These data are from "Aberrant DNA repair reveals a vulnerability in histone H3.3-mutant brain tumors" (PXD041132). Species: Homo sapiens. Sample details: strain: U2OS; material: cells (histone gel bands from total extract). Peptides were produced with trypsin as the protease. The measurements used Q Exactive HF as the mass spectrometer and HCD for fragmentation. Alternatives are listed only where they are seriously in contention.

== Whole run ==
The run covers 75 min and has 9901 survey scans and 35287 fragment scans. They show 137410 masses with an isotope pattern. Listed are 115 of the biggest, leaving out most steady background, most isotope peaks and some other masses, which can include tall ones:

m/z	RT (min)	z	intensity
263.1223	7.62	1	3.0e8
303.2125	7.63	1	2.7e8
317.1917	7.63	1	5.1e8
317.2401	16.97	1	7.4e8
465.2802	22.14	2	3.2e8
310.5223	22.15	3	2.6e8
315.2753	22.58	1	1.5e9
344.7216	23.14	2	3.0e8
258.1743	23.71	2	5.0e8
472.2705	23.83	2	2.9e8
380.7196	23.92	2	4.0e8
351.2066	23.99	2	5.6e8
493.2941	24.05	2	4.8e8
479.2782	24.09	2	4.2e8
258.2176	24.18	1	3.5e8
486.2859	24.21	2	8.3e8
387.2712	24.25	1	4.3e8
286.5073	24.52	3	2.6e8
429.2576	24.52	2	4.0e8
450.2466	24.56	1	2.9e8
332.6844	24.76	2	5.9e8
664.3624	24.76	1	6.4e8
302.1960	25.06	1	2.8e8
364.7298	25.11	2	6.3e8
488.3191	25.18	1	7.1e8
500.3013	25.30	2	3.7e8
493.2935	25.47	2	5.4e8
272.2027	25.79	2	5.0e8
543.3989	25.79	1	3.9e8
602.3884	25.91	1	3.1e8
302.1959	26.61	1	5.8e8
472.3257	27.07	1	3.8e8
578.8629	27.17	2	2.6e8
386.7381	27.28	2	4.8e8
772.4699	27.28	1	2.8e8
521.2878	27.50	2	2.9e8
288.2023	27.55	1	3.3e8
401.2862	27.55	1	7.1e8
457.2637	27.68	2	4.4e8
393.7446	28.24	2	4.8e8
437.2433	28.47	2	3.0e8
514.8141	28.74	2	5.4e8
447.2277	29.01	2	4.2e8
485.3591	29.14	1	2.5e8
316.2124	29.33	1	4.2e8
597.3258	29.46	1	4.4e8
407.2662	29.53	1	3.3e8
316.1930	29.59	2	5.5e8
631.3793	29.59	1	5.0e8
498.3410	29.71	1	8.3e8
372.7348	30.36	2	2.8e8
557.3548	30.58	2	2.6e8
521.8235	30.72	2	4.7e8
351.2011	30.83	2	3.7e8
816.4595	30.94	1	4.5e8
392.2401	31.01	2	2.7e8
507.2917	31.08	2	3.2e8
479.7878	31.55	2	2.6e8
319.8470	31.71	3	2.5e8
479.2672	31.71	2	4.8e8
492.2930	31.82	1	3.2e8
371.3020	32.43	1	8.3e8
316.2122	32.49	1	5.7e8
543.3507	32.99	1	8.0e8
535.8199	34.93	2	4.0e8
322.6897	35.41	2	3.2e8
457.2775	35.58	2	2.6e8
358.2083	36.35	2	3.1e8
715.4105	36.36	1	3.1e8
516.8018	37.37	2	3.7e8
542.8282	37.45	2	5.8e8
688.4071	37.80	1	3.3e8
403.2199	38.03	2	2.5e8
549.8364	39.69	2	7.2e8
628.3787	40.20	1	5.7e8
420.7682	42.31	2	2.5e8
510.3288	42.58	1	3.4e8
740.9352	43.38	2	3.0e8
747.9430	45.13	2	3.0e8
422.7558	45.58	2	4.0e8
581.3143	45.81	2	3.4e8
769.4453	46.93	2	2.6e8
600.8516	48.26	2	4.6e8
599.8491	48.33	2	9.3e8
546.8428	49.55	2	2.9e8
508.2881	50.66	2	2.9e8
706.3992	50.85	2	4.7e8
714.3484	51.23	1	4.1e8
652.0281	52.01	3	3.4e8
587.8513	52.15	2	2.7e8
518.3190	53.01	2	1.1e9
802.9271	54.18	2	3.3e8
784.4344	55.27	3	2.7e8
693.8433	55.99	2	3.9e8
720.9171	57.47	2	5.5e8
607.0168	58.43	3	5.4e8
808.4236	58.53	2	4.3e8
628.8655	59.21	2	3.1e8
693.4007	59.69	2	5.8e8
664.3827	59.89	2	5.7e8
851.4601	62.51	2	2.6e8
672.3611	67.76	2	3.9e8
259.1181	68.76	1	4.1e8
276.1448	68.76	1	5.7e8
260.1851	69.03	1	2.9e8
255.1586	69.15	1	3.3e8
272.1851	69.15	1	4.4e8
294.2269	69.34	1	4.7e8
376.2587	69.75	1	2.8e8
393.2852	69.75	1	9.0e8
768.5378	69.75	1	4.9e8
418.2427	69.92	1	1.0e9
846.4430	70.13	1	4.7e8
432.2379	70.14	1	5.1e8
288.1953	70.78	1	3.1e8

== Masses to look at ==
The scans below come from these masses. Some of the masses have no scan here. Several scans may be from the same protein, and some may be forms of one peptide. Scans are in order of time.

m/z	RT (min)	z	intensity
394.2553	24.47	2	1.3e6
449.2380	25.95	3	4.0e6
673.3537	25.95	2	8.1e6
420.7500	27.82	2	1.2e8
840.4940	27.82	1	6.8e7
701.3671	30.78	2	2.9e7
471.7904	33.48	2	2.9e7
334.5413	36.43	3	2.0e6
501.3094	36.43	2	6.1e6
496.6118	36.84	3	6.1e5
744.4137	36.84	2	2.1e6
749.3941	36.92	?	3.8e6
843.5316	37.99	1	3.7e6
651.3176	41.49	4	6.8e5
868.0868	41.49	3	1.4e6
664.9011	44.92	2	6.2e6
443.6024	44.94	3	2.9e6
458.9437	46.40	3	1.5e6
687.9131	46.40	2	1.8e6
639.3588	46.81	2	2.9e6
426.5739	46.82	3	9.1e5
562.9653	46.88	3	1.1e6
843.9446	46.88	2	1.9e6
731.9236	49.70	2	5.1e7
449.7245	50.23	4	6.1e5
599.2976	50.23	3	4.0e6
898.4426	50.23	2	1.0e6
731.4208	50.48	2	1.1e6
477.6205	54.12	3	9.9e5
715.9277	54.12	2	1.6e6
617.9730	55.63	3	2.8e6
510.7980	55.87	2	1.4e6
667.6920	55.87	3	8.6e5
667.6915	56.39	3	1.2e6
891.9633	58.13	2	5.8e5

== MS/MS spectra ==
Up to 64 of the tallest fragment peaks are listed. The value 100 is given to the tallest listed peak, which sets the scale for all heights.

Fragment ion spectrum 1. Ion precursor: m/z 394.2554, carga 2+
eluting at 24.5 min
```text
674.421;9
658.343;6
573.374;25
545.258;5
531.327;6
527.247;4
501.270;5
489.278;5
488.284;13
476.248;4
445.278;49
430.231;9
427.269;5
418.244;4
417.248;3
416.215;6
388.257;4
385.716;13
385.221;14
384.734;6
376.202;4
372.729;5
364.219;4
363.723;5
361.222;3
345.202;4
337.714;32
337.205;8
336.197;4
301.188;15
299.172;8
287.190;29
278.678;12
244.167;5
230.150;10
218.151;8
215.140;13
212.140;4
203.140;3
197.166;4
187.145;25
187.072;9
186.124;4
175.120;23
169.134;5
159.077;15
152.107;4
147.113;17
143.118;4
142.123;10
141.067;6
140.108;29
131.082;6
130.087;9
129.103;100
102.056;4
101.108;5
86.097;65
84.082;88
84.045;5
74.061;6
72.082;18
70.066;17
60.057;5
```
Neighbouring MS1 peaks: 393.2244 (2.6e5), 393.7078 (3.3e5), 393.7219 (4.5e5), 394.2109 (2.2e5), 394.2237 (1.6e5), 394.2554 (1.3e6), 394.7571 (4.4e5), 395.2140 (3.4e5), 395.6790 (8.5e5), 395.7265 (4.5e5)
Plausible peptides:
1) LTKGGK[+56.0262]K | 85%
From: Small ribosomal subunit protein eS1 (RPS3A, P61247)
What each peak is:
74.061: immonium T
84.082: immonium K-NH3
86.097: immonium L/I
101.108: immonium K
129.103: y1-H2O
130.087: y1-NH3
147.113: y1
187.145: a2
215.140: b2
278.678: y5-NH3++
287.190: y5++
299.172: int. GGK[+56.0262]
337.714: y6++
388.257: y3
427.269: y4-H2O
445.278: y4
573.374: y5
674.421: y6

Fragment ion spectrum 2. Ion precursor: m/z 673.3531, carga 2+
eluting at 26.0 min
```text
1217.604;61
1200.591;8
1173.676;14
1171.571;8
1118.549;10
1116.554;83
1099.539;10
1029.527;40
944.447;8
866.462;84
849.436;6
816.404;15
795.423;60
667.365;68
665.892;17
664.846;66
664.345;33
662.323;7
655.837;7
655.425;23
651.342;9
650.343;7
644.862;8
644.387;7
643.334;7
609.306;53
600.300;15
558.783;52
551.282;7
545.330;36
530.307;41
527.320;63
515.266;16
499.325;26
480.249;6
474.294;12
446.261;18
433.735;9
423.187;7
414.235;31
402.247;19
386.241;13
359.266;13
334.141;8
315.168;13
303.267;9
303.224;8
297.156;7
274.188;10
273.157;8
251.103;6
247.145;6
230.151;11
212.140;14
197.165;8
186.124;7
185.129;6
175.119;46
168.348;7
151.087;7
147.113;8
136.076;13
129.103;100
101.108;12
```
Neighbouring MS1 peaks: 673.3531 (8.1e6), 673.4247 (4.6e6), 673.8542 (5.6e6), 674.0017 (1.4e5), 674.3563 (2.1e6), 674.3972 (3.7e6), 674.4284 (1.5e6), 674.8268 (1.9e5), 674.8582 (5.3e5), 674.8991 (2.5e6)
Plausible peptides:
1) KTSYAQHQQVR | 99%
From: Small ribosomal subunit protein eS1 (RPS3A, P61247)
What each peak is:
101.108: a1
136.076: immonium Y
175.119: y1
212.140: b2-H2O
230.151: b2
251.103: int. SY
274.188: y2
402.247: y3
423.187: int. TSYA
433.735: y7++
480.249: b4
515.266: y8++
530.307: y4
551.282: b5
558.783: y9++
600.300: y10-H2O++
609.306: y10++
650.343: y5-NH3
662.323: b6-NH3
664.345: prec-H2O++
664.846: prec-NH3++
667.365: y5
795.423: y6
816.404: b7
849.436: y7-NH3
866.462: y7
1029.527: y8
1099.539: y9-NH3
1116.554: y9
1217.604: y10

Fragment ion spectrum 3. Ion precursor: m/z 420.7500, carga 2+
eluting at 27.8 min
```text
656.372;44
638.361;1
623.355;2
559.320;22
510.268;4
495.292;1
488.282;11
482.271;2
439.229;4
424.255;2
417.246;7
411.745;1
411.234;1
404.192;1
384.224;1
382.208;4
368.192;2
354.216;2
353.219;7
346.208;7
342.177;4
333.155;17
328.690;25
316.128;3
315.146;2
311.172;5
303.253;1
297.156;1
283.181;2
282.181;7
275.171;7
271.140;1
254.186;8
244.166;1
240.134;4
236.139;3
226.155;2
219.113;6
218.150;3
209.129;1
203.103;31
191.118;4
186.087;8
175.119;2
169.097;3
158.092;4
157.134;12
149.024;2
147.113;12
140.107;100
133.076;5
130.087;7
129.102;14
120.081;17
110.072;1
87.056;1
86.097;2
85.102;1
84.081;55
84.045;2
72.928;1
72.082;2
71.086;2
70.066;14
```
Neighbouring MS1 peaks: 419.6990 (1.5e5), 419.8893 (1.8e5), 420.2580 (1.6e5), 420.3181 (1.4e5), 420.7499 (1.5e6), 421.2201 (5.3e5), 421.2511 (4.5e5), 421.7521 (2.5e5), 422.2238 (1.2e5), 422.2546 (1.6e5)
Plausible peptides:
1) TKPPAAQK | 90%
From: Ras-GEF domain-containing family member 1A (RASGEF1A, Q8N9B8)
What each peak is:
70.066: immonium P
84.045: immonium Q-NH3
84.081: immonium K-NH3
129.102: y1-H2O
130.087: y1-NH3
147.113: y1
209.129: y4++
275.171: y2
346.208: y3
411.745: prec-H2O++
417.246: y4
424.255: b4
495.292: b5

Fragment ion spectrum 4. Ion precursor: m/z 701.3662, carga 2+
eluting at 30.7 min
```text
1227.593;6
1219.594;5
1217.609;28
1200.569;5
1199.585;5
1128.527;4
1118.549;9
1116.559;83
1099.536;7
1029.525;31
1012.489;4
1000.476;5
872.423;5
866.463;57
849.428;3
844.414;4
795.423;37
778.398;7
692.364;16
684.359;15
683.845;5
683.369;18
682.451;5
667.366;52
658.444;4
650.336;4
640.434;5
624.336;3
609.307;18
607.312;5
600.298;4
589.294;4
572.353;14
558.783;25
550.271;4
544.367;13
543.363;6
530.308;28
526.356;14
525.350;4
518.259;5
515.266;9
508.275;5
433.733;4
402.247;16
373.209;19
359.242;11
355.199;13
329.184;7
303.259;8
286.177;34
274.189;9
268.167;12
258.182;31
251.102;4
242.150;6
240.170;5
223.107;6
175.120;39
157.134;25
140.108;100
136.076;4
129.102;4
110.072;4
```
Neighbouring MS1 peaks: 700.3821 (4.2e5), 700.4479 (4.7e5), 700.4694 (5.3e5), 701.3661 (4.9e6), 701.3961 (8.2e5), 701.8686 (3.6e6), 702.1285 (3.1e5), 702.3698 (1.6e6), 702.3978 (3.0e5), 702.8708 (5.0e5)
Relative to scan 2, the neutral mass is about 56.03 Da heavier. The peaks in common include scan 2's y7, y7++, y8, y8++, y9, y9++, y10 and y10++. Moved by the same mass: scan 2's b2 to 286.177, b5 to 607.312, b7 to 872.423.
Plausible peptides:
1) K[+56.0262]TSYAQHQQVR | 75%
2) [+56.0262]-KTSYAQHQQVR | 10%
Too few site-determining ions to place the modification firmly.
From: Small ribosomal subunit protein eS1 (RPS3A, P61247)
What each peak is for the leading candidate:
110.072: immonium H
136.076: immonium Y
157.134: a1
175.120: y1
223.107: int. SY-CO
251.102: int. SY
258.182: a2
268.167: b2-H2O
274.189: y2
286.177: b2
355.199: b3-H2O
373.209: b3
402.247: y3
433.733: y7++
515.266: y8++
518.259: b4-H2O
530.308: y4
550.271: y9-NH3++
558.783: y9++
589.294: b5-H2O
600.298: y10-H2O++
607.312: b5
609.307: y10++
650.336: y5-NH3
667.366: y5
692.364: prec-H2O++
778.398: y6-NH3
795.423: y6
849.428: y7-NH3
866.463: y7
872.423: b7
1029.525: y8
1099.536: y9-NH3
1116.559: y9
1199.585: y10-H2O
1217.609: y10

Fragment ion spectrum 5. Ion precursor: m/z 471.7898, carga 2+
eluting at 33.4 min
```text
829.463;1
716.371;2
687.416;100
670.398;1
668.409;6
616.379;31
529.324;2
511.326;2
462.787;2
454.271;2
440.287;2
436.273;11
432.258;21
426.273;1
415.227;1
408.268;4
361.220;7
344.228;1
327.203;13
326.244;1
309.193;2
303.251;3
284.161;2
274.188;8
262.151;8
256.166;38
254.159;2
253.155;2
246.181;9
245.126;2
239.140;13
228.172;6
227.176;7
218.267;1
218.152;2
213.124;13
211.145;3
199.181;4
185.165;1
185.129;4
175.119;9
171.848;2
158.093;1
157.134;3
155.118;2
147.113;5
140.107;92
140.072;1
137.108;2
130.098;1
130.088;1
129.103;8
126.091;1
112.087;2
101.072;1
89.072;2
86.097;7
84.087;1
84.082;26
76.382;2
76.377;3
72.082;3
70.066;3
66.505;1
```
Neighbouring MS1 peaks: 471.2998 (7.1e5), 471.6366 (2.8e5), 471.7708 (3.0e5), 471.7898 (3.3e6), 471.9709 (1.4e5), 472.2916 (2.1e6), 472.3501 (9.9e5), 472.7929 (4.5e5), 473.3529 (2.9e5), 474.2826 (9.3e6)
Plausible peptides:
1) AK[+56.0262]AK[+56.0262]AVSR | 90%
From: Histone H2A.V (H2AZ2, Q71UI9)
What each peak is:
72.082: immonium V
112.087: immonium R-NH3
158.093: y1-NH3
175.119: y1
228.172: a2
239.140: b2-NH3
245.126: y2-NH3
256.166: b2
262.151: y2
309.193: b3-H2O
327.203: b3
361.220: y3
415.227: y4-NH3
426.273: int. AK[+56.0262]AV
432.258: y4
436.273: y7++
440.287: int. K[+56.0262]AK[+56.0262]
462.787: prec-H2O++
511.326: b4
616.379: y5
687.416: y6

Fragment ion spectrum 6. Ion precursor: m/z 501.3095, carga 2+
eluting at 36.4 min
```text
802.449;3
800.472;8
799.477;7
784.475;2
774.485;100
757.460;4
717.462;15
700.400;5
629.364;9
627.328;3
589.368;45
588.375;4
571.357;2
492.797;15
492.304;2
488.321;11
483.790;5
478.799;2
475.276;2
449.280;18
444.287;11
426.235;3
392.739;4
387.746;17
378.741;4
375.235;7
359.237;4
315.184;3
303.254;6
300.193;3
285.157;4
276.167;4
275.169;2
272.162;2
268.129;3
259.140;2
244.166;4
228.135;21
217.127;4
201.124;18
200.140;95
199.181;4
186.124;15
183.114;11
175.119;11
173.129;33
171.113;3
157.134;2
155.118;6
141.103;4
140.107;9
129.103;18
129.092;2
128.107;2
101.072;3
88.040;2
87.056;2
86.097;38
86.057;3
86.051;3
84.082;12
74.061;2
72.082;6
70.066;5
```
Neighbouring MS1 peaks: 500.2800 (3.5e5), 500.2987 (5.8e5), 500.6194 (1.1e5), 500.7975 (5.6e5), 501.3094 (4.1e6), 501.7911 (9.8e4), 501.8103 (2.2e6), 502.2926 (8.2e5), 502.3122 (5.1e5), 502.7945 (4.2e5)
Plausible peptides:
1) NIGKTLVTR | 99%
From: Small ribosomal subunit protein eS1 (RPS3A, P61247)
What each peak is:
72.082: immonium V
74.061: immonium T
84.082: immonium K-NH3
86.097: immonium L/I
87.056: a1
171.113: int. IG
175.119: y1
186.124: int. GK
200.140: a2
228.135: b2
259.140: y2-NH3
268.129: b3-NH3
276.167: y2
285.157: b3
359.237: y6++
375.235: y3
378.741: y7-H2O++
387.746: y7++
444.287: y8++
488.321: y4
492.304: prec-H2O++
492.797: prec-NH3++
571.357: y5-H2O
589.368: y5
717.462: y6
757.460: y7-NH3
774.485: y7
Looks chimeric with: TVVAPSAVAGK/2 at m/z 500.30, with b2 201.124, y3 275.169, b3 300.193, y7 629.364, y8 700.400

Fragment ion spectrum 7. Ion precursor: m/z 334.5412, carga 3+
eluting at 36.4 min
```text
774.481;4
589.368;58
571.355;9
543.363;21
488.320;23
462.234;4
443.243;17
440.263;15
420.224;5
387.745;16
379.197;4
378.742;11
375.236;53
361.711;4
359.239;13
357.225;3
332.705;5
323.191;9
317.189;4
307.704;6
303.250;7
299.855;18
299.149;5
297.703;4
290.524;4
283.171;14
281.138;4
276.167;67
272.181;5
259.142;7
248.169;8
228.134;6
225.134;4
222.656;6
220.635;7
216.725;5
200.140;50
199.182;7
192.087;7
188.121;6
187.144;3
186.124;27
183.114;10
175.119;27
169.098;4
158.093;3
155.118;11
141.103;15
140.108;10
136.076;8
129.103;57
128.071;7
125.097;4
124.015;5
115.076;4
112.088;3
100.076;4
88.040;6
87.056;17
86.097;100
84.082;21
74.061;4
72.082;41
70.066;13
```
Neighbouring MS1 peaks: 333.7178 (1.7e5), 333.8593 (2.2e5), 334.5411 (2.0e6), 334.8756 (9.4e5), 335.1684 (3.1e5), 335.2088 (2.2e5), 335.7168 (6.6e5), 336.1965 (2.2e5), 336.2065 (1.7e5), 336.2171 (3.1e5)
Same neutral mass as scan 6, at another charge and at about the same time. Recurring here: that scan's y1, y2, y3, y4, y5, y6++, y7 and y7++.
Plausible peptides:
1) NIGKTLVTR | 99%
From: Small ribosomal subunit protein eS1 (RPS3A, P61247)
What each peak is:
72.082: immonium V
74.061: immonium T
84.082: immonium K-NH3
86.097: immonium L/I
87.056: a1
112.088: immonium R-NH3
158.093: y1-NH3
175.119: y1
186.124: int. GK
188.121: y3++
200.140: a2
228.134: b2
259.142: y2-NH3
276.167: y2
357.225: y3-H2O
359.239: y6++
375.236: y3
378.742: y7-H2O++
387.745: y7++
488.320: y4
571.355: y5-H2O
589.368: y5
774.481: y7

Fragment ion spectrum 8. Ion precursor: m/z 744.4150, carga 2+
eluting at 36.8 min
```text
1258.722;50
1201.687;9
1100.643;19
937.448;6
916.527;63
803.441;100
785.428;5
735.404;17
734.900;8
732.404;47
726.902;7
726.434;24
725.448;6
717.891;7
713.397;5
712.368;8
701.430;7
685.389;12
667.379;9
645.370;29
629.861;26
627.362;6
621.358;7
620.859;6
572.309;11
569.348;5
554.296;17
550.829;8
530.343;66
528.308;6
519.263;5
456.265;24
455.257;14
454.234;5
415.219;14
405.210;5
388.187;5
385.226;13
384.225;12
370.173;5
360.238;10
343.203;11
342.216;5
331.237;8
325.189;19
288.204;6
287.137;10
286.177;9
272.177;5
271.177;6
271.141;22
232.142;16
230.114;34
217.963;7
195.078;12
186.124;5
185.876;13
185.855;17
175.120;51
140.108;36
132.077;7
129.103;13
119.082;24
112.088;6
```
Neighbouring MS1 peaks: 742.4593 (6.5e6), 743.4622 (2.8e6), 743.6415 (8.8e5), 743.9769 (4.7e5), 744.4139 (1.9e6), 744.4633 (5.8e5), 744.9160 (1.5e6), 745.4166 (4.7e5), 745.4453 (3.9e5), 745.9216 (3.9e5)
Plausible peptides:
1) TQGTK[+56.0262]IASDGLKGR | 90%
From: Small ribosomal subunit protein eS1 (RPS3A, P61247)
What each peak is:
112.088: immonium R-NH3
175.120: y1
186.124: int. KG
230.114: b2
232.142: y2
286.177: int. TK[+56.0262]
287.137: b3
360.238: y3
370.173: b4-H2O
388.187: b4
530.343: y5
550.829: y10++
554.296: b5-H2O
572.309: b5
620.859: y12-H2O++
621.358: y12-NH3++
627.362: y6-H2O
629.861: y12++
645.370: y6
667.379: b6-H2O
685.389: b6
732.404: y7
735.404: prec-H2O++
785.428: y8-H2O
803.441: y8
916.527: y9
1100.643: y10
1201.687: y11
1258.722: y12

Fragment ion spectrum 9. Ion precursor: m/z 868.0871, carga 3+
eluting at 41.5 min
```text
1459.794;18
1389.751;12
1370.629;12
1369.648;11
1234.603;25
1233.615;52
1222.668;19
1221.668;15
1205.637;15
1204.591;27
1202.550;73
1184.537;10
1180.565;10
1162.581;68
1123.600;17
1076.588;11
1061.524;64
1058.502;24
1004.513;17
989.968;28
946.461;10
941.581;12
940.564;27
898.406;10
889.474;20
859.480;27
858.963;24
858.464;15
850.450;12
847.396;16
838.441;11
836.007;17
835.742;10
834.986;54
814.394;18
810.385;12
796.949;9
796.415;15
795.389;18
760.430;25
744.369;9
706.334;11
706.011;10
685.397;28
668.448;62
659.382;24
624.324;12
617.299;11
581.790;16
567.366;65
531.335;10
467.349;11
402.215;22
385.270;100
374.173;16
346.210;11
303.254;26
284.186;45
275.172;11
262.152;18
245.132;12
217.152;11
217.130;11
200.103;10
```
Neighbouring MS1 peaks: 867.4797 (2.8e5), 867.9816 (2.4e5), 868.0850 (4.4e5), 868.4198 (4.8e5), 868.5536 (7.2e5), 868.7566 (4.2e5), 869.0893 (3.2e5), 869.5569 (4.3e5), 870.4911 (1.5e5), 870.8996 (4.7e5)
Plausible peptides:
1) LMELHGEGSSSGK[+56.0262]ATGDETGAKVER | 85%
From: Small ribosomal subunit protein eS1 (RPS3A, P61247)
What each peak is:
245.132: b2
374.173: b3
531.335: y4
581.790: y11++
617.299: y12++
624.324: b5
659.382: y6
760.430: y7
810.385: b7
889.474: y8
989.968: y20++
1004.513: y9
1058.502: y21++
1061.524: y10
1162.581: y11
1233.615: y12
1369.648: b13

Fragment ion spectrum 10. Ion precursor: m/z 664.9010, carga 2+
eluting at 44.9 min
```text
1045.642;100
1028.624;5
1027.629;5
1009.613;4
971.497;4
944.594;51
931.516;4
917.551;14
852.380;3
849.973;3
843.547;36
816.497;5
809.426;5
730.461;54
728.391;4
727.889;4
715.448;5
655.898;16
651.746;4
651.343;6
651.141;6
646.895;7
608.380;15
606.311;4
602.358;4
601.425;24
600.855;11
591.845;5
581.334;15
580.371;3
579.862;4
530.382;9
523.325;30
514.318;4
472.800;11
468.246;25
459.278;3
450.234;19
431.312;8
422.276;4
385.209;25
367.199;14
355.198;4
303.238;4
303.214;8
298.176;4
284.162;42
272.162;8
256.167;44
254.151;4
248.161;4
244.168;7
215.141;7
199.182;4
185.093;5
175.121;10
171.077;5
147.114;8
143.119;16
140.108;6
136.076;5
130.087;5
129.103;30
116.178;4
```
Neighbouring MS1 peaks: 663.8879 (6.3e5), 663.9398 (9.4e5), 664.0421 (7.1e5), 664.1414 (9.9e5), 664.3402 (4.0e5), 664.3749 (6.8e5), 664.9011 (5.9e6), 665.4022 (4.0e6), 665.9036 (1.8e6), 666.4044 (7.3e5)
Plausible peptides:
1) [+42.0106]-AGITTIEAVKRK | 99%
From: Isoform 2 of Tropomyosin alpha-3 chain (TPM3, P06753-2) (or a close relative)
What each peak is:
129.103: y1-H2O
130.087: y1-NH3
147.114: y1
171.077: b2
215.141: int. IT
254.151: int. GIT-H2O
256.167: a3
272.162: int. GIT
284.162: b3
303.214: y2
367.199: b4-H2O
385.209: b4
422.276: y7++
431.312: y3
468.246: b5-H2O
472.800: y8++
514.318: y9-H2O++
523.325: y9++
530.382: y4
579.862: y10++
581.334: b6-H2O
591.845: b11++
608.380: y11++
655.898: prec-H2O++
728.391: b7
730.461: y6
843.547: y7
944.594: y8
1027.629: y9-H2O
1028.624: y9-NH3
1045.642: y9

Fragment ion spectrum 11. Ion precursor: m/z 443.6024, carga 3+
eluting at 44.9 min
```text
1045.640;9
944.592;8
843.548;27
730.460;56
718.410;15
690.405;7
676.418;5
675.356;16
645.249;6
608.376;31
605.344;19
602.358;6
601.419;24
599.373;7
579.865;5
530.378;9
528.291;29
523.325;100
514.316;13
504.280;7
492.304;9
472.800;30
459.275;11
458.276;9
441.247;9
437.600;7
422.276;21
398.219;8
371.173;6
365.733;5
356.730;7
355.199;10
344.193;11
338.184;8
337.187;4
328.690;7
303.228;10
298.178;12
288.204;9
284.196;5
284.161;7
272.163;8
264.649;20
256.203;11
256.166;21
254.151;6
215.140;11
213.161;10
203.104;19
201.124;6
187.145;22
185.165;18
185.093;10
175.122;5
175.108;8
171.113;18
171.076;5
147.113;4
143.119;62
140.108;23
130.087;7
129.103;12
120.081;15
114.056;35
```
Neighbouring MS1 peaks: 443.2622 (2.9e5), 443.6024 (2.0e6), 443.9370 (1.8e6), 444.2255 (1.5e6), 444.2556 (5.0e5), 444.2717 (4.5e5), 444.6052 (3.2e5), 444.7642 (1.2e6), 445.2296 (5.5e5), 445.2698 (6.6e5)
The same neutral mass as scan 10, in a different charge state and at about the same time. The peaks in common include scan 10's y7, y7++, y8, y8++, y9, y9++, y10++ and y11++.
Plausible peptides:
1) [+42.0106]-AGITTIEAVKRK | 99%
From: Isoform 2 of Tropomyosin alpha-3 chain (TPM3, P06753-2) (or a close relative)
What each peak is:
114.056: b1
129.103: y1-H2O
130.087: y1-NH3
143.119: int. GI-CO
147.113: y1
171.076: b2
171.113: int. GI
175.108: int. TT-CO
185.093: int. TT-H2O
187.145: int. IT-CO
203.104: int. TT
215.140: int. IT
254.151: int. GIT-H2O
256.166: a3
272.163: int. GIT
284.161: b3
356.730: y6-H2O++
365.733: y6++
422.276: y7++
437.600: prec-H2O+++
472.800: y8++
514.316: y9-H2O++
523.325: y9++
530.378: y4
579.865: y10++
599.373: y11-H2O++
601.419: y5
608.376: y11++
730.460: y6
843.548: y7
944.592: y8
1045.640: y9

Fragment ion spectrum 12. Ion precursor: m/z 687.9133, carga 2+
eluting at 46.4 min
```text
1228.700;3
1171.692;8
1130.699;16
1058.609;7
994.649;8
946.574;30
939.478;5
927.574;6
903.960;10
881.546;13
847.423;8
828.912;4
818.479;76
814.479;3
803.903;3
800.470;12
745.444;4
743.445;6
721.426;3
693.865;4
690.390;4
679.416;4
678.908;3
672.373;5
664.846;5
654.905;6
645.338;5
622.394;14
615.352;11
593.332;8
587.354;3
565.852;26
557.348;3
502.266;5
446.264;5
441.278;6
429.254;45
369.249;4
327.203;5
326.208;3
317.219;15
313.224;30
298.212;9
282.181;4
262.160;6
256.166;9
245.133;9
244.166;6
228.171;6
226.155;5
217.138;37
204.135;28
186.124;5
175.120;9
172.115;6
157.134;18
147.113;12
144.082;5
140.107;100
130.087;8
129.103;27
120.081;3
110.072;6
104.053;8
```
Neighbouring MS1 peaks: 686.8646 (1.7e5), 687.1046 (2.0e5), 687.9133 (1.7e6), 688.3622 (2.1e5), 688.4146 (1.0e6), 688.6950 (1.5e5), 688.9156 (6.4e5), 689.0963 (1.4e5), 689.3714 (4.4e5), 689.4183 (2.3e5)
Plausible peptides:
1) MLK[+56.0262]KPKFELGK | 90%
From: Small ribosomal subunit protein eS1 (RPS3A, P61247)
What each peak is:
104.053: immonium M
120.081: immonium F
129.103: y1-H2O
130.087: y1-NH3
147.113: y1
186.124: y2-H2O
204.135: y2
217.138: a2
226.155: int. KP
245.133: b2
298.212: int. LK[+56.0262]
313.224: int. K[+56.0262]K
317.219: y3
429.254: b3
446.264: y4
502.266: int. PKFE
557.348: b4
565.852: y9++
593.332: y5
615.352: int. PKFEL
622.394: y10++
672.373: int. PKFELG
678.908: prec-H2O++
679.416: prec-H2O++ isotope
721.426: y6
800.470: y7-H2O
818.479: y7
946.574: y8
1058.609: b8
1130.699: y9
1171.692: b9

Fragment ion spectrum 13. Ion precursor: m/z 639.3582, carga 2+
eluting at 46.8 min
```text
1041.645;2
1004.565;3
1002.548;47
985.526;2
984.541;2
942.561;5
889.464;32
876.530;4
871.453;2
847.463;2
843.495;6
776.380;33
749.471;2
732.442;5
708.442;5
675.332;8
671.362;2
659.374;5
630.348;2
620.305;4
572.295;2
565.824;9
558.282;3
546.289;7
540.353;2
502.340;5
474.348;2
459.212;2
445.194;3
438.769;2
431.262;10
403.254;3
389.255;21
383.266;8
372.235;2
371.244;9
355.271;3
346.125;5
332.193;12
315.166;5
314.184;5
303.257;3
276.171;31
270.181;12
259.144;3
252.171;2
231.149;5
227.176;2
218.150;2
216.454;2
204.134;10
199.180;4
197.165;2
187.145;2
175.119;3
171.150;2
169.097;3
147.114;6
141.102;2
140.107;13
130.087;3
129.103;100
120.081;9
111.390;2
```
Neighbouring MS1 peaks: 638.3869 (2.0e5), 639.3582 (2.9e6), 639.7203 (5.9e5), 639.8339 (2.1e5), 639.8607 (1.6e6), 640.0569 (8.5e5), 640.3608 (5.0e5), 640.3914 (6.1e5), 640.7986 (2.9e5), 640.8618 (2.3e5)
Plausible peptides:
1) FKLITEDVQGK | 99%
From: Small ribosomal subunit protein eS1 (RPS3A, P61247)
What each peak is:
120.081: immonium F
129.103: y1-H2O
130.087: y1-NH3
147.114: y1
199.180: int. LI-CO
204.134: y2
227.176: int. LI
259.144: b2-NH3
276.171: b2
314.184: y3-H2O
315.166: y3-NH3
332.193: y3
346.125: int. TED
355.271: int. KLI
371.244: b3-H2O
389.255: b3
431.262: y4
445.194: int. TEDV
459.212: int. ITED
474.348: a4
502.340: b4
546.289: y5
565.824: y10++
675.332: y6
776.380: y7
847.463: b7
871.453: y8-H2O
889.464: y8
984.541: y9-H2O
985.526: y9-NH3
1002.548: y9

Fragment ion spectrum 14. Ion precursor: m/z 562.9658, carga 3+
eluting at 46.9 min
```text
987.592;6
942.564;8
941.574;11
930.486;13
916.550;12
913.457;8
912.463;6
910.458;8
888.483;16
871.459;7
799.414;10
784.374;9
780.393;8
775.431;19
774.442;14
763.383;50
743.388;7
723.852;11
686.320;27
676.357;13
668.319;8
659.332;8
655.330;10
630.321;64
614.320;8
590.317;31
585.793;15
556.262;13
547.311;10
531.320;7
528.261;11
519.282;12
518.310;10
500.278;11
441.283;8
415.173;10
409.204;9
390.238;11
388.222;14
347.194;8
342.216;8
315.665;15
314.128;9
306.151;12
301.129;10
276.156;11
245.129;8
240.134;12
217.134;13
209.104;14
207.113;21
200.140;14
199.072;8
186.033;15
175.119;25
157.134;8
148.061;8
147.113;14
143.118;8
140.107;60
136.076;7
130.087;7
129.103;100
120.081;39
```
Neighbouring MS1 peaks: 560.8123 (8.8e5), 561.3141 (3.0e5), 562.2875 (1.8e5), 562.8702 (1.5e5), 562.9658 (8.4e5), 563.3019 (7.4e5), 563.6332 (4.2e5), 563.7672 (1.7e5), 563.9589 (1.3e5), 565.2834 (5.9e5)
Plausible peptides:
1) HYGGLTGLNK[+56.0262]AETAAK | 90%
From: Phosphoglycerate mutase 1 (PGAM1, P18669) (or a close relative)
What each peak is:
129.103: y1-H2O
130.087: y1-NH3
136.076: immonium Y
147.113: y1
200.140: y2-H2O
301.129: b2
306.151: b6-H2O++
390.238: y4
415.173: b4
519.282: y5
528.261: b5
590.317: y6
668.319: b7-H2O
686.320: b7
774.442: y7
799.414: b8
871.459: y8-NH3
888.483: y8
913.457: b9

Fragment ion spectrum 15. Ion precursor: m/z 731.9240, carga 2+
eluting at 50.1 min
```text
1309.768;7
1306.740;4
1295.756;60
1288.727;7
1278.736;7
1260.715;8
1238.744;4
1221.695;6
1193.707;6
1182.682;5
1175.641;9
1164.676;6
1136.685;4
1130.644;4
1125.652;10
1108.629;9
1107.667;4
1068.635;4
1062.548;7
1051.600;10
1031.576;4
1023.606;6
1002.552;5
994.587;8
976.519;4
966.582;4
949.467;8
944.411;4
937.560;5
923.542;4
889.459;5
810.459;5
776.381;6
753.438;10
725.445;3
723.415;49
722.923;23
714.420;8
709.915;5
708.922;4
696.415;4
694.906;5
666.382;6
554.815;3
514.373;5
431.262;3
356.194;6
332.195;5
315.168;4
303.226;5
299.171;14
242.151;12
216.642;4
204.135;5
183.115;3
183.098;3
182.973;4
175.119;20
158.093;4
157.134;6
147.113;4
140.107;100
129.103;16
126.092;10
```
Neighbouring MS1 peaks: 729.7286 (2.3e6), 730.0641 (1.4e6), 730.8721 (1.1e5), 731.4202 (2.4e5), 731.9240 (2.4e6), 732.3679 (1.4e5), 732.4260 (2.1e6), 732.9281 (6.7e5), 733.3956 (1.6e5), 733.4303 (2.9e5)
Plausible peptides:
1) K[+56.0262]FKLITEDVQGK with an M+1 precursor | 25%
2) KFK[+56.0262]LITEDVQGK with an M+1 precursor | 15%
Too few site-determining ions to place the modification firmly.
From: Small ribosomal subunit protein eS1 (RPS3A, P61247), if the peptide is right
What each peak is for the leading candidate:
129.103: y1-H2O
147.113: y1
157.134: a1
204.135: y2
315.168: b2-NH3
332.195: b2
431.262: y4
776.381: y7
889.459: y8
1002.552: y9
1031.576: b8
1130.644: b9

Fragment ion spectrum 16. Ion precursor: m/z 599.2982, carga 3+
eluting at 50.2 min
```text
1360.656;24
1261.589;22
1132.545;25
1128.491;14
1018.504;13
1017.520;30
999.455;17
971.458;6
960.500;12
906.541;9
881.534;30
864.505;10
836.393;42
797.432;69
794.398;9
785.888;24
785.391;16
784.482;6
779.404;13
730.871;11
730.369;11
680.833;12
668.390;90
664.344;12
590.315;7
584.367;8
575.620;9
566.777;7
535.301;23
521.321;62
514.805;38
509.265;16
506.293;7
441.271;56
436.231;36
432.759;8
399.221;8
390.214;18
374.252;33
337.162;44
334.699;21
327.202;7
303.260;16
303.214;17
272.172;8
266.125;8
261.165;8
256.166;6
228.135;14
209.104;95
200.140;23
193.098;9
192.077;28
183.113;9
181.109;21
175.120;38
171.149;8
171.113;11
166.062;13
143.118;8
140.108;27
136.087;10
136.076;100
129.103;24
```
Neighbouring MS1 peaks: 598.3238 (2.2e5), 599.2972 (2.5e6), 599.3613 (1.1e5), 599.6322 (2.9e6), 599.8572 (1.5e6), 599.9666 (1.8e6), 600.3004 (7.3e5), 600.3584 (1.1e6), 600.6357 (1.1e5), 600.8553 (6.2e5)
Plausible peptides:
1) AHQVVEDGYEFFAKR | 99%
From: Serine/threonine-protein phosphatase PP1-alpha catalytic subunit (PPP1CA, P62136) (or a close relative)
What each peak is:
136.076: immonium Y
175.120: y1
181.109: a2
200.140: int. AK
209.104: b2
228.135: int. QV
261.165: y4++
266.125: int. HQ
303.214: y2
327.202: int. QVV
334.699: y5++
337.162: b3
374.252: y3
390.214: y6-H2O++
399.221: y6++
436.231: b4
509.265: y8++
521.321: y4
535.301: b5
566.777: y9++
575.620: y14+++
664.344: b6
668.390: y5
680.833: y11++
730.369: y12++
730.871: y12++ isotope
785.391: y13-H2O++
785.888: y13-NH3++
794.398: y13++
797.432: y6
836.393: b8
960.500: y7
971.458: a9
999.455: b9
1017.520: y8
1128.491: b10
1132.545: y9
1261.589: y10
1360.656: y11

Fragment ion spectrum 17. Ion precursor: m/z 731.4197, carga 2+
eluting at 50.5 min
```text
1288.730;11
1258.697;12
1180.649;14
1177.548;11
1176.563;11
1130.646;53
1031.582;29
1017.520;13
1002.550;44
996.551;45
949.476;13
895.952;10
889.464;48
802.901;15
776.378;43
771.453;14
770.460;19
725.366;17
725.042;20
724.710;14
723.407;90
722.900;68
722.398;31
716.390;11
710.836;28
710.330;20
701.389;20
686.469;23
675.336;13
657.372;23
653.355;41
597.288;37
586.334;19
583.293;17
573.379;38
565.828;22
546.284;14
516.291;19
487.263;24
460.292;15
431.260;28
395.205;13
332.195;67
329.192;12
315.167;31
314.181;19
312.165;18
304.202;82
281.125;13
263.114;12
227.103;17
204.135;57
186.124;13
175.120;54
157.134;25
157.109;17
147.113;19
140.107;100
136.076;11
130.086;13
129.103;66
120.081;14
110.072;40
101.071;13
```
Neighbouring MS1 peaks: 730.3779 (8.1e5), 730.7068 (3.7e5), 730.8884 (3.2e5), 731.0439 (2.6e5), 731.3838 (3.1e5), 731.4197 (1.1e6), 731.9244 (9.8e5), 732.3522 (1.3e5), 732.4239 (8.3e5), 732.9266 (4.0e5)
Compared with scan 13, the neutral mass is about 184.12 Da heavier. Recurring here: scan 13's y2, y3, y4, y5, y6, y7, y8 and y9. Moved by the same mass: scan 13's b2 to 460.292 (b3 here), b3 to 573.379 (b4 here), b4 to 686.469 (b5 here), b7 to 1031.582 (b8 here).
Plausible peptides:
1) KFK[+56.0262]LITEDVQGK | 65%
2) K[+56.0262]FKLITEDVQGK | 20%
Too few site-determining ions to place the modification firmly.
From: Small ribosomal subunit protein eS1 (RPS3A, P61247)
What each peak is for the leading candidate:
101.071: immonium Q
120.081: immonium F
129.103: y1-H2O
130.086: y1-NH3
147.113: y1
186.124: y2-H2O
204.135: y2
314.181: y3-H2O
315.167: y3-NH3
332.195: y3
431.260: y4
460.292: b3
516.291: b8++
546.284: y5
565.828: b9++
573.379: b4
675.336: y6
686.469: b5
722.900: prec-NH3++
723.407: prec-NH3++ isotope
776.378: y7
889.464: y8
1002.550: y9
1031.582: b8
1130.646: b9
1258.697: b10

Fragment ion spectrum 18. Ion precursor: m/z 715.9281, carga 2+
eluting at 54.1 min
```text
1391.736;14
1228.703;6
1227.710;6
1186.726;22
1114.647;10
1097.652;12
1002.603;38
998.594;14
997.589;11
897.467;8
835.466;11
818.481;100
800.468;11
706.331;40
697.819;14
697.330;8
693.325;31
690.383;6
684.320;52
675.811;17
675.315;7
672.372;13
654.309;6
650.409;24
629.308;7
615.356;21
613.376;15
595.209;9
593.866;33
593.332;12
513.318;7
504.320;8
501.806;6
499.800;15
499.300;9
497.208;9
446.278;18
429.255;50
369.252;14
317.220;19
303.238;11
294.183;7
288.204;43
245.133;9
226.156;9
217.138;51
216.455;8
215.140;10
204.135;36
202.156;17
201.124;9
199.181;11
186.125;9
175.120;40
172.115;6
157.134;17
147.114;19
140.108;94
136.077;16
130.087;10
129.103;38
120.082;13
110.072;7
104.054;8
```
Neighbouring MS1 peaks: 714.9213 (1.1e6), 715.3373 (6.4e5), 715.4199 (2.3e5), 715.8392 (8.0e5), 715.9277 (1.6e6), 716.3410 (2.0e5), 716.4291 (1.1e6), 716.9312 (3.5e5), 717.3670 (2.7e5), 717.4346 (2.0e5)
Against scan 12, the neutral mass is about 56.03 Da heavier. Recurring here: scan 12's b2, b3, y1, y2, y3, y5 and y7. Shifted by that mass, divided by the ion's charge: scan 12's b4 to 613.376, b8 to 1114.647, y8 to 1002.603, y9 to 1186.726, y9++ to 593.866.
Plausible peptides:
1) MLK[+56.0262]K[+56.0262]PKFELGK | 90%
From: Small ribosomal subunit protein eS1 (RPS3A, P61247)
What each peak is:
104.054: immonium M
120.082: immonium F
129.103: y1-H2O
130.087: y1-NH3
147.114: y1
186.125: y2-H2O
204.135: y2
217.138: a2
226.156: int. PK
245.133: b2
317.220: y3
369.252: int. K[+56.0262]K[+56.0262]
429.255: b3
501.806: y8++
593.332: y5
593.866: y9++
613.376: b4
615.356: int. PKFEL
650.409: y10++
672.372: int. PKFELG
800.468: y7-H2O
818.481: y7
1002.603: y8
1114.647: b8
1186.726: y9

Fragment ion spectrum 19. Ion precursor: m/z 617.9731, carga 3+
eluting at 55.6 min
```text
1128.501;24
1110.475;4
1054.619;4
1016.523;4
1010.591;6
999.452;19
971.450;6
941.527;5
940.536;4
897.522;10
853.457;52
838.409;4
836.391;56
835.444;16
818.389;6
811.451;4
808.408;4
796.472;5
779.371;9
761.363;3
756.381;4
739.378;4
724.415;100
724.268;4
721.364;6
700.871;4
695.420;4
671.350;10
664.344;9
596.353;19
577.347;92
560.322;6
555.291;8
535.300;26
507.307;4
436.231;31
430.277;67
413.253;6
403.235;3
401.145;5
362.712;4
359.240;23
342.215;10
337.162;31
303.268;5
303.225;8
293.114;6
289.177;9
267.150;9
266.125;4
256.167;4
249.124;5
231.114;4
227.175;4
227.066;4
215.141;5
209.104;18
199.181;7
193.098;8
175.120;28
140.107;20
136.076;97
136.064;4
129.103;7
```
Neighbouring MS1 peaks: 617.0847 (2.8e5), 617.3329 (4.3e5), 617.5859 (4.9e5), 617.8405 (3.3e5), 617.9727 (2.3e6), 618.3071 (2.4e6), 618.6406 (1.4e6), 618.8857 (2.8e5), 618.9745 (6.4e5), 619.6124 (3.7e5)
Against scan 16, the neutral mass is about 56.02 Da heavier. Shared peaks include scan 16's b3, b4, b5, b6, b8, b9, b10 and y1. Moved by the same mass, divided by the ion's charge: scan 16's y2 to 359.240, y3 to 430.277, y4 to 577.347, y4++ to 289.177, y5 to 724.415.
Plausible peptides:
1) AHQVVEDGYEFFAK[+56.0262]R | 90%
From: Serine/threonine-protein phosphatase PP1-alpha catalytic subunit (PPP1CA, P62136) (or a close relative)
What each peak is:
136.076: immonium Y
175.120: y1
209.104: b2
256.167: int. AK[+56.0262]
266.125: int. HQ
289.177: y4++
293.114: int. YE
337.162: b3
342.215: y2-NH3
359.240: y2
362.712: y5++
403.235: int. FAK[+56.0262]
413.253: y3-NH3
430.277: y3
436.231: b4
507.307: a5
535.300: b5
560.322: y4-NH3
577.347: y4
664.344: b6
724.415: y5
761.363: b7-H2O
779.371: b7
818.389: b8-H2O
835.444: y6-H2O
836.391: b8
853.457: y6
999.452: b9
1016.523: y7
1128.501: b10

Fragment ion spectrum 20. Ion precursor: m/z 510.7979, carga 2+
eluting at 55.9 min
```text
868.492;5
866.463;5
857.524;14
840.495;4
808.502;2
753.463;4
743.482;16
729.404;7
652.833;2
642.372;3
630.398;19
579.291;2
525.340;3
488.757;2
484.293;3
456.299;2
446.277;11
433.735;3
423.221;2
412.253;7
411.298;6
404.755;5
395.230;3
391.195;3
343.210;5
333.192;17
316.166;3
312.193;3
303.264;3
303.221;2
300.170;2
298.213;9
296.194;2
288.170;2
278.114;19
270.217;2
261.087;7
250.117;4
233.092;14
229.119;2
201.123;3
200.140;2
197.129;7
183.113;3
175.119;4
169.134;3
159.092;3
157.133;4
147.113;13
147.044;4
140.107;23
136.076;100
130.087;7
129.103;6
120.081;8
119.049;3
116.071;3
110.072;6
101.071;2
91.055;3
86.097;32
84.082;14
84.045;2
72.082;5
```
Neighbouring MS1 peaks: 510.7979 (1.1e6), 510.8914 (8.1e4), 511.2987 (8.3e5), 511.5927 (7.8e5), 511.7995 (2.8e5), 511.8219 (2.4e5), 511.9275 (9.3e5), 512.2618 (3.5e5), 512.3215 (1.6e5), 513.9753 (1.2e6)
Plausible peptides:
1) YNIK[+56.0262]LWK | 90%
From: Serine/threonine-protein phosphatase PP1-alpha catalytic subunit (PPP1CA, P62136) (or a close relative)
What each peak is:
84.082: immonium K-NH3
86.097: immonium L/I
129.103: y1-H2O
130.087: y1-NH3
136.076: immonium Y
147.113: y1
159.092: immonium W
250.117: a2
261.087: b2-NH3
270.217: int. IK[+56.0262]-CO
278.114: b2
298.213: int. IK[+56.0262]
300.170: int. LW
316.166: y2-NH3
333.192: y2
391.195: b3
411.298: int. IK[+56.0262]L
412.253: int. NIK[+56.0262]
446.277: y3
484.293: int. K[+56.0262]LW
525.340: int. NIK[+56.0262]L
630.398: y4
743.482: y5
840.495: y6-NH3
857.524: y6

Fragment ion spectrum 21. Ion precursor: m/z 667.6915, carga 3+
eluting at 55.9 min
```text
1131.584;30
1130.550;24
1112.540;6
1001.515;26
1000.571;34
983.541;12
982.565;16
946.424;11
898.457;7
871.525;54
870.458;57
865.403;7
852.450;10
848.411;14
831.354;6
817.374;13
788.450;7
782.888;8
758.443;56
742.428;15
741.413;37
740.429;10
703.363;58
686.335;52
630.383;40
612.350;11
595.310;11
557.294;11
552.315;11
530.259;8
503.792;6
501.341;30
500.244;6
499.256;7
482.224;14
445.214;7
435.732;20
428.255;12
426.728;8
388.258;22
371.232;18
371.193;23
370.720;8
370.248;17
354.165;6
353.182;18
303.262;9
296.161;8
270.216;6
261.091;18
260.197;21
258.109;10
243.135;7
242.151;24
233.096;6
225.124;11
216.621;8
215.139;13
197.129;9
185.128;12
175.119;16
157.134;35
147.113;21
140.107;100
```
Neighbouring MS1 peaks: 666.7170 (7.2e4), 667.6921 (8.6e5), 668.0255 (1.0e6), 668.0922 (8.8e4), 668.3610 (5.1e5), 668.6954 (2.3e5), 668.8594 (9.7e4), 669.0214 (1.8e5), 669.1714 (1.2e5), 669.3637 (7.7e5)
Plausible peptides:
1) ALKDEEK[+56.0262]MELQEIQLK | 90%
From: Isoform 2 of Tropomyosin alpha-3 chain (TPM3, P06753-2) (or a close relative)
What each peak is:
147.113: y1
157.134: a2
185.128: b2
215.139: int. EL-CO
225.124: int. EL-H2O
233.096: int. ME-CO
242.151: int. LQ
243.135: int. EL
258.109: int. QE
260.197: y2
261.091: int. ME
353.182: int. ELQ-H2O
370.248: y3-H2O
370.720: y6-H2O++
371.193: int. ELQ
371.232: y3-NH3
388.258: y3
426.728: b7-H2O++
428.255: b4
435.732: b7++
445.214: int. EK[+56.0262]M
499.256: int. QEIQ
501.341: y4
557.294: b5
630.383: y5
686.335: b6
740.429: y6-H2O
741.413: y6-NH3
758.443: y6
852.450: b7-H2O
870.458: b7
871.525: y7
982.565: y8-H2O
983.541: y8-NH3
1000.571: y8
1112.540: b9-H2O
1130.550: b9

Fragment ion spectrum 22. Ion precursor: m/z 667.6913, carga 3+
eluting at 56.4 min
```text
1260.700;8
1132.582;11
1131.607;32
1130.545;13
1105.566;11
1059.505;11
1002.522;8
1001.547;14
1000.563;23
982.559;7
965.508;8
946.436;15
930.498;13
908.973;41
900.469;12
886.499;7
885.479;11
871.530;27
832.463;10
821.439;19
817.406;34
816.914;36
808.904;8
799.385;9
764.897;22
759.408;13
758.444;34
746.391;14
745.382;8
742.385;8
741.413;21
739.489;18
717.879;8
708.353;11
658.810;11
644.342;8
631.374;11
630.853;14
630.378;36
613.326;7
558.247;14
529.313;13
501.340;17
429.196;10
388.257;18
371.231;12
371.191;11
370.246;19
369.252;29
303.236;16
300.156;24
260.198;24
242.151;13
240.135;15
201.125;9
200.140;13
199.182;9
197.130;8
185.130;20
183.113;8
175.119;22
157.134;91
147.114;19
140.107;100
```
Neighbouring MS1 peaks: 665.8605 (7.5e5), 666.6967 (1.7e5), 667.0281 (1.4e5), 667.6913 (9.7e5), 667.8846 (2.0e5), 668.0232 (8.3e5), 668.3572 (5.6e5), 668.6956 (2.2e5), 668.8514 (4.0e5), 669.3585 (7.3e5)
The same precursor as scan 21. A modification may sit on another residue here, which would move the fragments between the two sites. The peaks in common include scan 21's y1, y2, y3, y4, y5, y6, y7 and y8.
Plausible peptides:
1) ALK[+56.0262]DEEKMELQEIQLK | 90%
From: Isoform 2 of Tropomyosin alpha-3 chain (TPM3, P06753-2) (or a close relative)
What each peak is:
147.114: y1
157.134: a2
185.130: b2
242.151: int. LQ
260.198: y2
300.156: int. K[+56.0262]D
369.252: b3
370.246: y3-H2O
371.231: y3-NH3
388.257: y3
501.340: y4
613.326: b5
630.378: y5
741.413: y6-NH3
758.444: y6
759.408: y12++
816.914: y13++
871.530: y7
900.469: y14-NH3++
908.973: y14++
965.508: y15++
982.559: y8-H2O
1000.563: y8
1130.545: b9
1131.607: y9

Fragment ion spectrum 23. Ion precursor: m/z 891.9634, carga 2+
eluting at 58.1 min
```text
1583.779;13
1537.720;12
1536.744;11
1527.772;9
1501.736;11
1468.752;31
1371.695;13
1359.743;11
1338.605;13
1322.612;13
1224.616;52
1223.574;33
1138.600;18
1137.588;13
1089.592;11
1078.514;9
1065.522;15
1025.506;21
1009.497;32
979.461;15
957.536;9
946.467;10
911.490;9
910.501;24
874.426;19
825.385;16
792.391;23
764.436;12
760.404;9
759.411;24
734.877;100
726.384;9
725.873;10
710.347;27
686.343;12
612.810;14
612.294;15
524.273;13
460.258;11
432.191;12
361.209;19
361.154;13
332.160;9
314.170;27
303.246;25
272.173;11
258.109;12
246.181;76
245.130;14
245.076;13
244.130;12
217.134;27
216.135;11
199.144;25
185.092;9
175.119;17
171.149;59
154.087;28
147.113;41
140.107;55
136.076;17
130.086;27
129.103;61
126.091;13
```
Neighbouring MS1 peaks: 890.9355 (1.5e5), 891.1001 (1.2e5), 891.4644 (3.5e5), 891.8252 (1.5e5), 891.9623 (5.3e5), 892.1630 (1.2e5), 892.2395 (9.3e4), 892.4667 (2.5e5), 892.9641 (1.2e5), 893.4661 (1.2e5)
Plausible peptides:
1) VVDPFSKK[+56.0262]DWYDVK with an M+1 precursor | 90%
From: Small ribosomal subunit protein eS1 (RPS3A, P61247)
What each peak is:
129.103: y1-H2O
130.086: y1-NH3
136.076: immonium Y
147.113: y1
171.149: a2
199.144: b2
216.135: int. SK
217.134: int. PF-CO
245.130: int. PF
246.181: y2
314.170: b3
332.160: int. PFS
361.209: y3
460.258: int. PFSK
524.273: y4
612.810: y9++
686.343: y10++
710.347: y5
725.873: y11-H2O++
734.877: y11++
792.391: y12++
825.385: y6
957.536: b8
1009.497: y7
1137.588: y8
1138.600: y8 isotope
1224.616: y9
1371.695: y10
1468.752: y11
1536.744: b12
1583.779: y12

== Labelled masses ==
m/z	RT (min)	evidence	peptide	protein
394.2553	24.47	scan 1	LTKGGK[+56.0262]K	RPS3A
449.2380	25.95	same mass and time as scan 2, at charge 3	KTSYAQHQQVR	RPS3A
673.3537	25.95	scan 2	KTSYAQHQQVR	RPS3A
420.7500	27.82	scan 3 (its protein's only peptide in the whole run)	TKPPAAQK	RASGEF1A (rests on one peptide)
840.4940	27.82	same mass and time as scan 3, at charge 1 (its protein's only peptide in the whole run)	TKPPAAQK	RASGEF1A (rests on one peptide)
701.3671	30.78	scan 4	K[+56.0262]TSYAQHQQVR (site uncertain)	RPS3A
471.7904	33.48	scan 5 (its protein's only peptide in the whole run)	AK[+56.0262]AK[+56.0262]AVSR	H2AZ2 (rests on one peptide)
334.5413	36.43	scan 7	NIGKTLVTR	RPS3A
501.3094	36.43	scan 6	NIGKTLVTR	RPS3A
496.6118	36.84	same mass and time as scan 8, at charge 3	TQGTK[+56.0262]IASDGLKGR	RPS3A
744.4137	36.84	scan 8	TQGTK[+56.0262]IASDGLKGR	RPS3A
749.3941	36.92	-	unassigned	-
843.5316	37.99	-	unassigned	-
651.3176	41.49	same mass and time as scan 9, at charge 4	LMELHGEGSSSGK[+56.0262]ATGDETGAKVER	RPS3A
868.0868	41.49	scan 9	LMELHGEGSSSGK[+56.0262]ATGDETGAKVER	RPS3A
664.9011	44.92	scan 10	[+42.0106]-AGITTIEAVKRK	TPM3 (or a close relative)
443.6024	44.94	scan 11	[+42.0106]-AGITTIEAVKRK	TPM3 (or a close relative)
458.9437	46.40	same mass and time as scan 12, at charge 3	MLK[+56.0262]KPKFELGK	RPS3A
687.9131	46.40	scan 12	MLK[+56.0262]KPKFELGK	RPS3A
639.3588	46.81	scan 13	FKLITEDVQGK	RPS3A
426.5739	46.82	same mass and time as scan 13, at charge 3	FKLITEDVQGK	RPS3A
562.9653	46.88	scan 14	HYGGLTGLNK[+56.0262]AETAAK	PGAM1 (or a close relative)
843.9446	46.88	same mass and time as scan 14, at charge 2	HYGGLTGLNK[+56.0262]AETAAK	PGAM1 (or a close relative)
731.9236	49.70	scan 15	K[+56.0262]FKLITEDVQGK with an M+1 precursor (only a guess)	RPS3A, if the peptide is right
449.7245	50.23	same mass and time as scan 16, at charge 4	AHQVVEDGYEFFAKR	PPP1CA (or a close relative)
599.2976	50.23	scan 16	AHQVVEDGYEFFAKR	PPP1CA (or a close relative)
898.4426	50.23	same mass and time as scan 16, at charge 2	AHQVVEDGYEFFAKR	PPP1CA (or a close relative)
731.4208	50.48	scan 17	KFK[+56.0262]LITEDVQGK (site uncertain)	RPS3A
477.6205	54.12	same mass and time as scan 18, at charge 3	MLK[+56.0262]K[+56.0262]PKFELGK	RPS3A
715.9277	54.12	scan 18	MLK[+56.0262]K[+56.0262]PKFELGK	RPS3A
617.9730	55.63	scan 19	AHQVVEDGYEFFAK[+56.0262]R	PPP1CA (or a close relative)
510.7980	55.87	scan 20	YNIK[+56.0262]LWK	PPP1CA (or a close relative)
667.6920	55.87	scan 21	ALKDEEK[+56.0262]MELQEIQLK	TPM3 (or a close relative)
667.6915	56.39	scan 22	ALK[+56.0262]DEEKMELQEIQLK	TPM3 (or a close relative)
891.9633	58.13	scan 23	VVDPFSKK[+56.0262]DWYDVK with an M+1 precursor	RPS3A

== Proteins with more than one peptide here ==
- Scans 1, 2, 4, 6, 7, 8, 9, 12, 13, 17, 18 and 23: 9 peptides of Small ribosomal subunit protein eS1 (RPS3A, P61247). These scans cover residues 9-15, 21-34, 43-65, 83-94, 152-162 and 217-252 of its 264 residues. Scan 15 may belong here too.
- Scans 10, 11, 21 and 22: 2 peptides of Isoform 2 of Tropomyosin alpha-3 chain (TPM3, P06753-2). These scans cover residues 2-13 and 98-113 of its 248 residues. Each could also come from a close relative.
- Scans 16, 19 and 20: 2 peptides of Serine/threonine-protein phosphatase PP1-alpha catalytic subunit (PPP1CA, P62136). These scans cover residues 144-150 and 247-261 of its 330 residues. Each could also come from a close relative.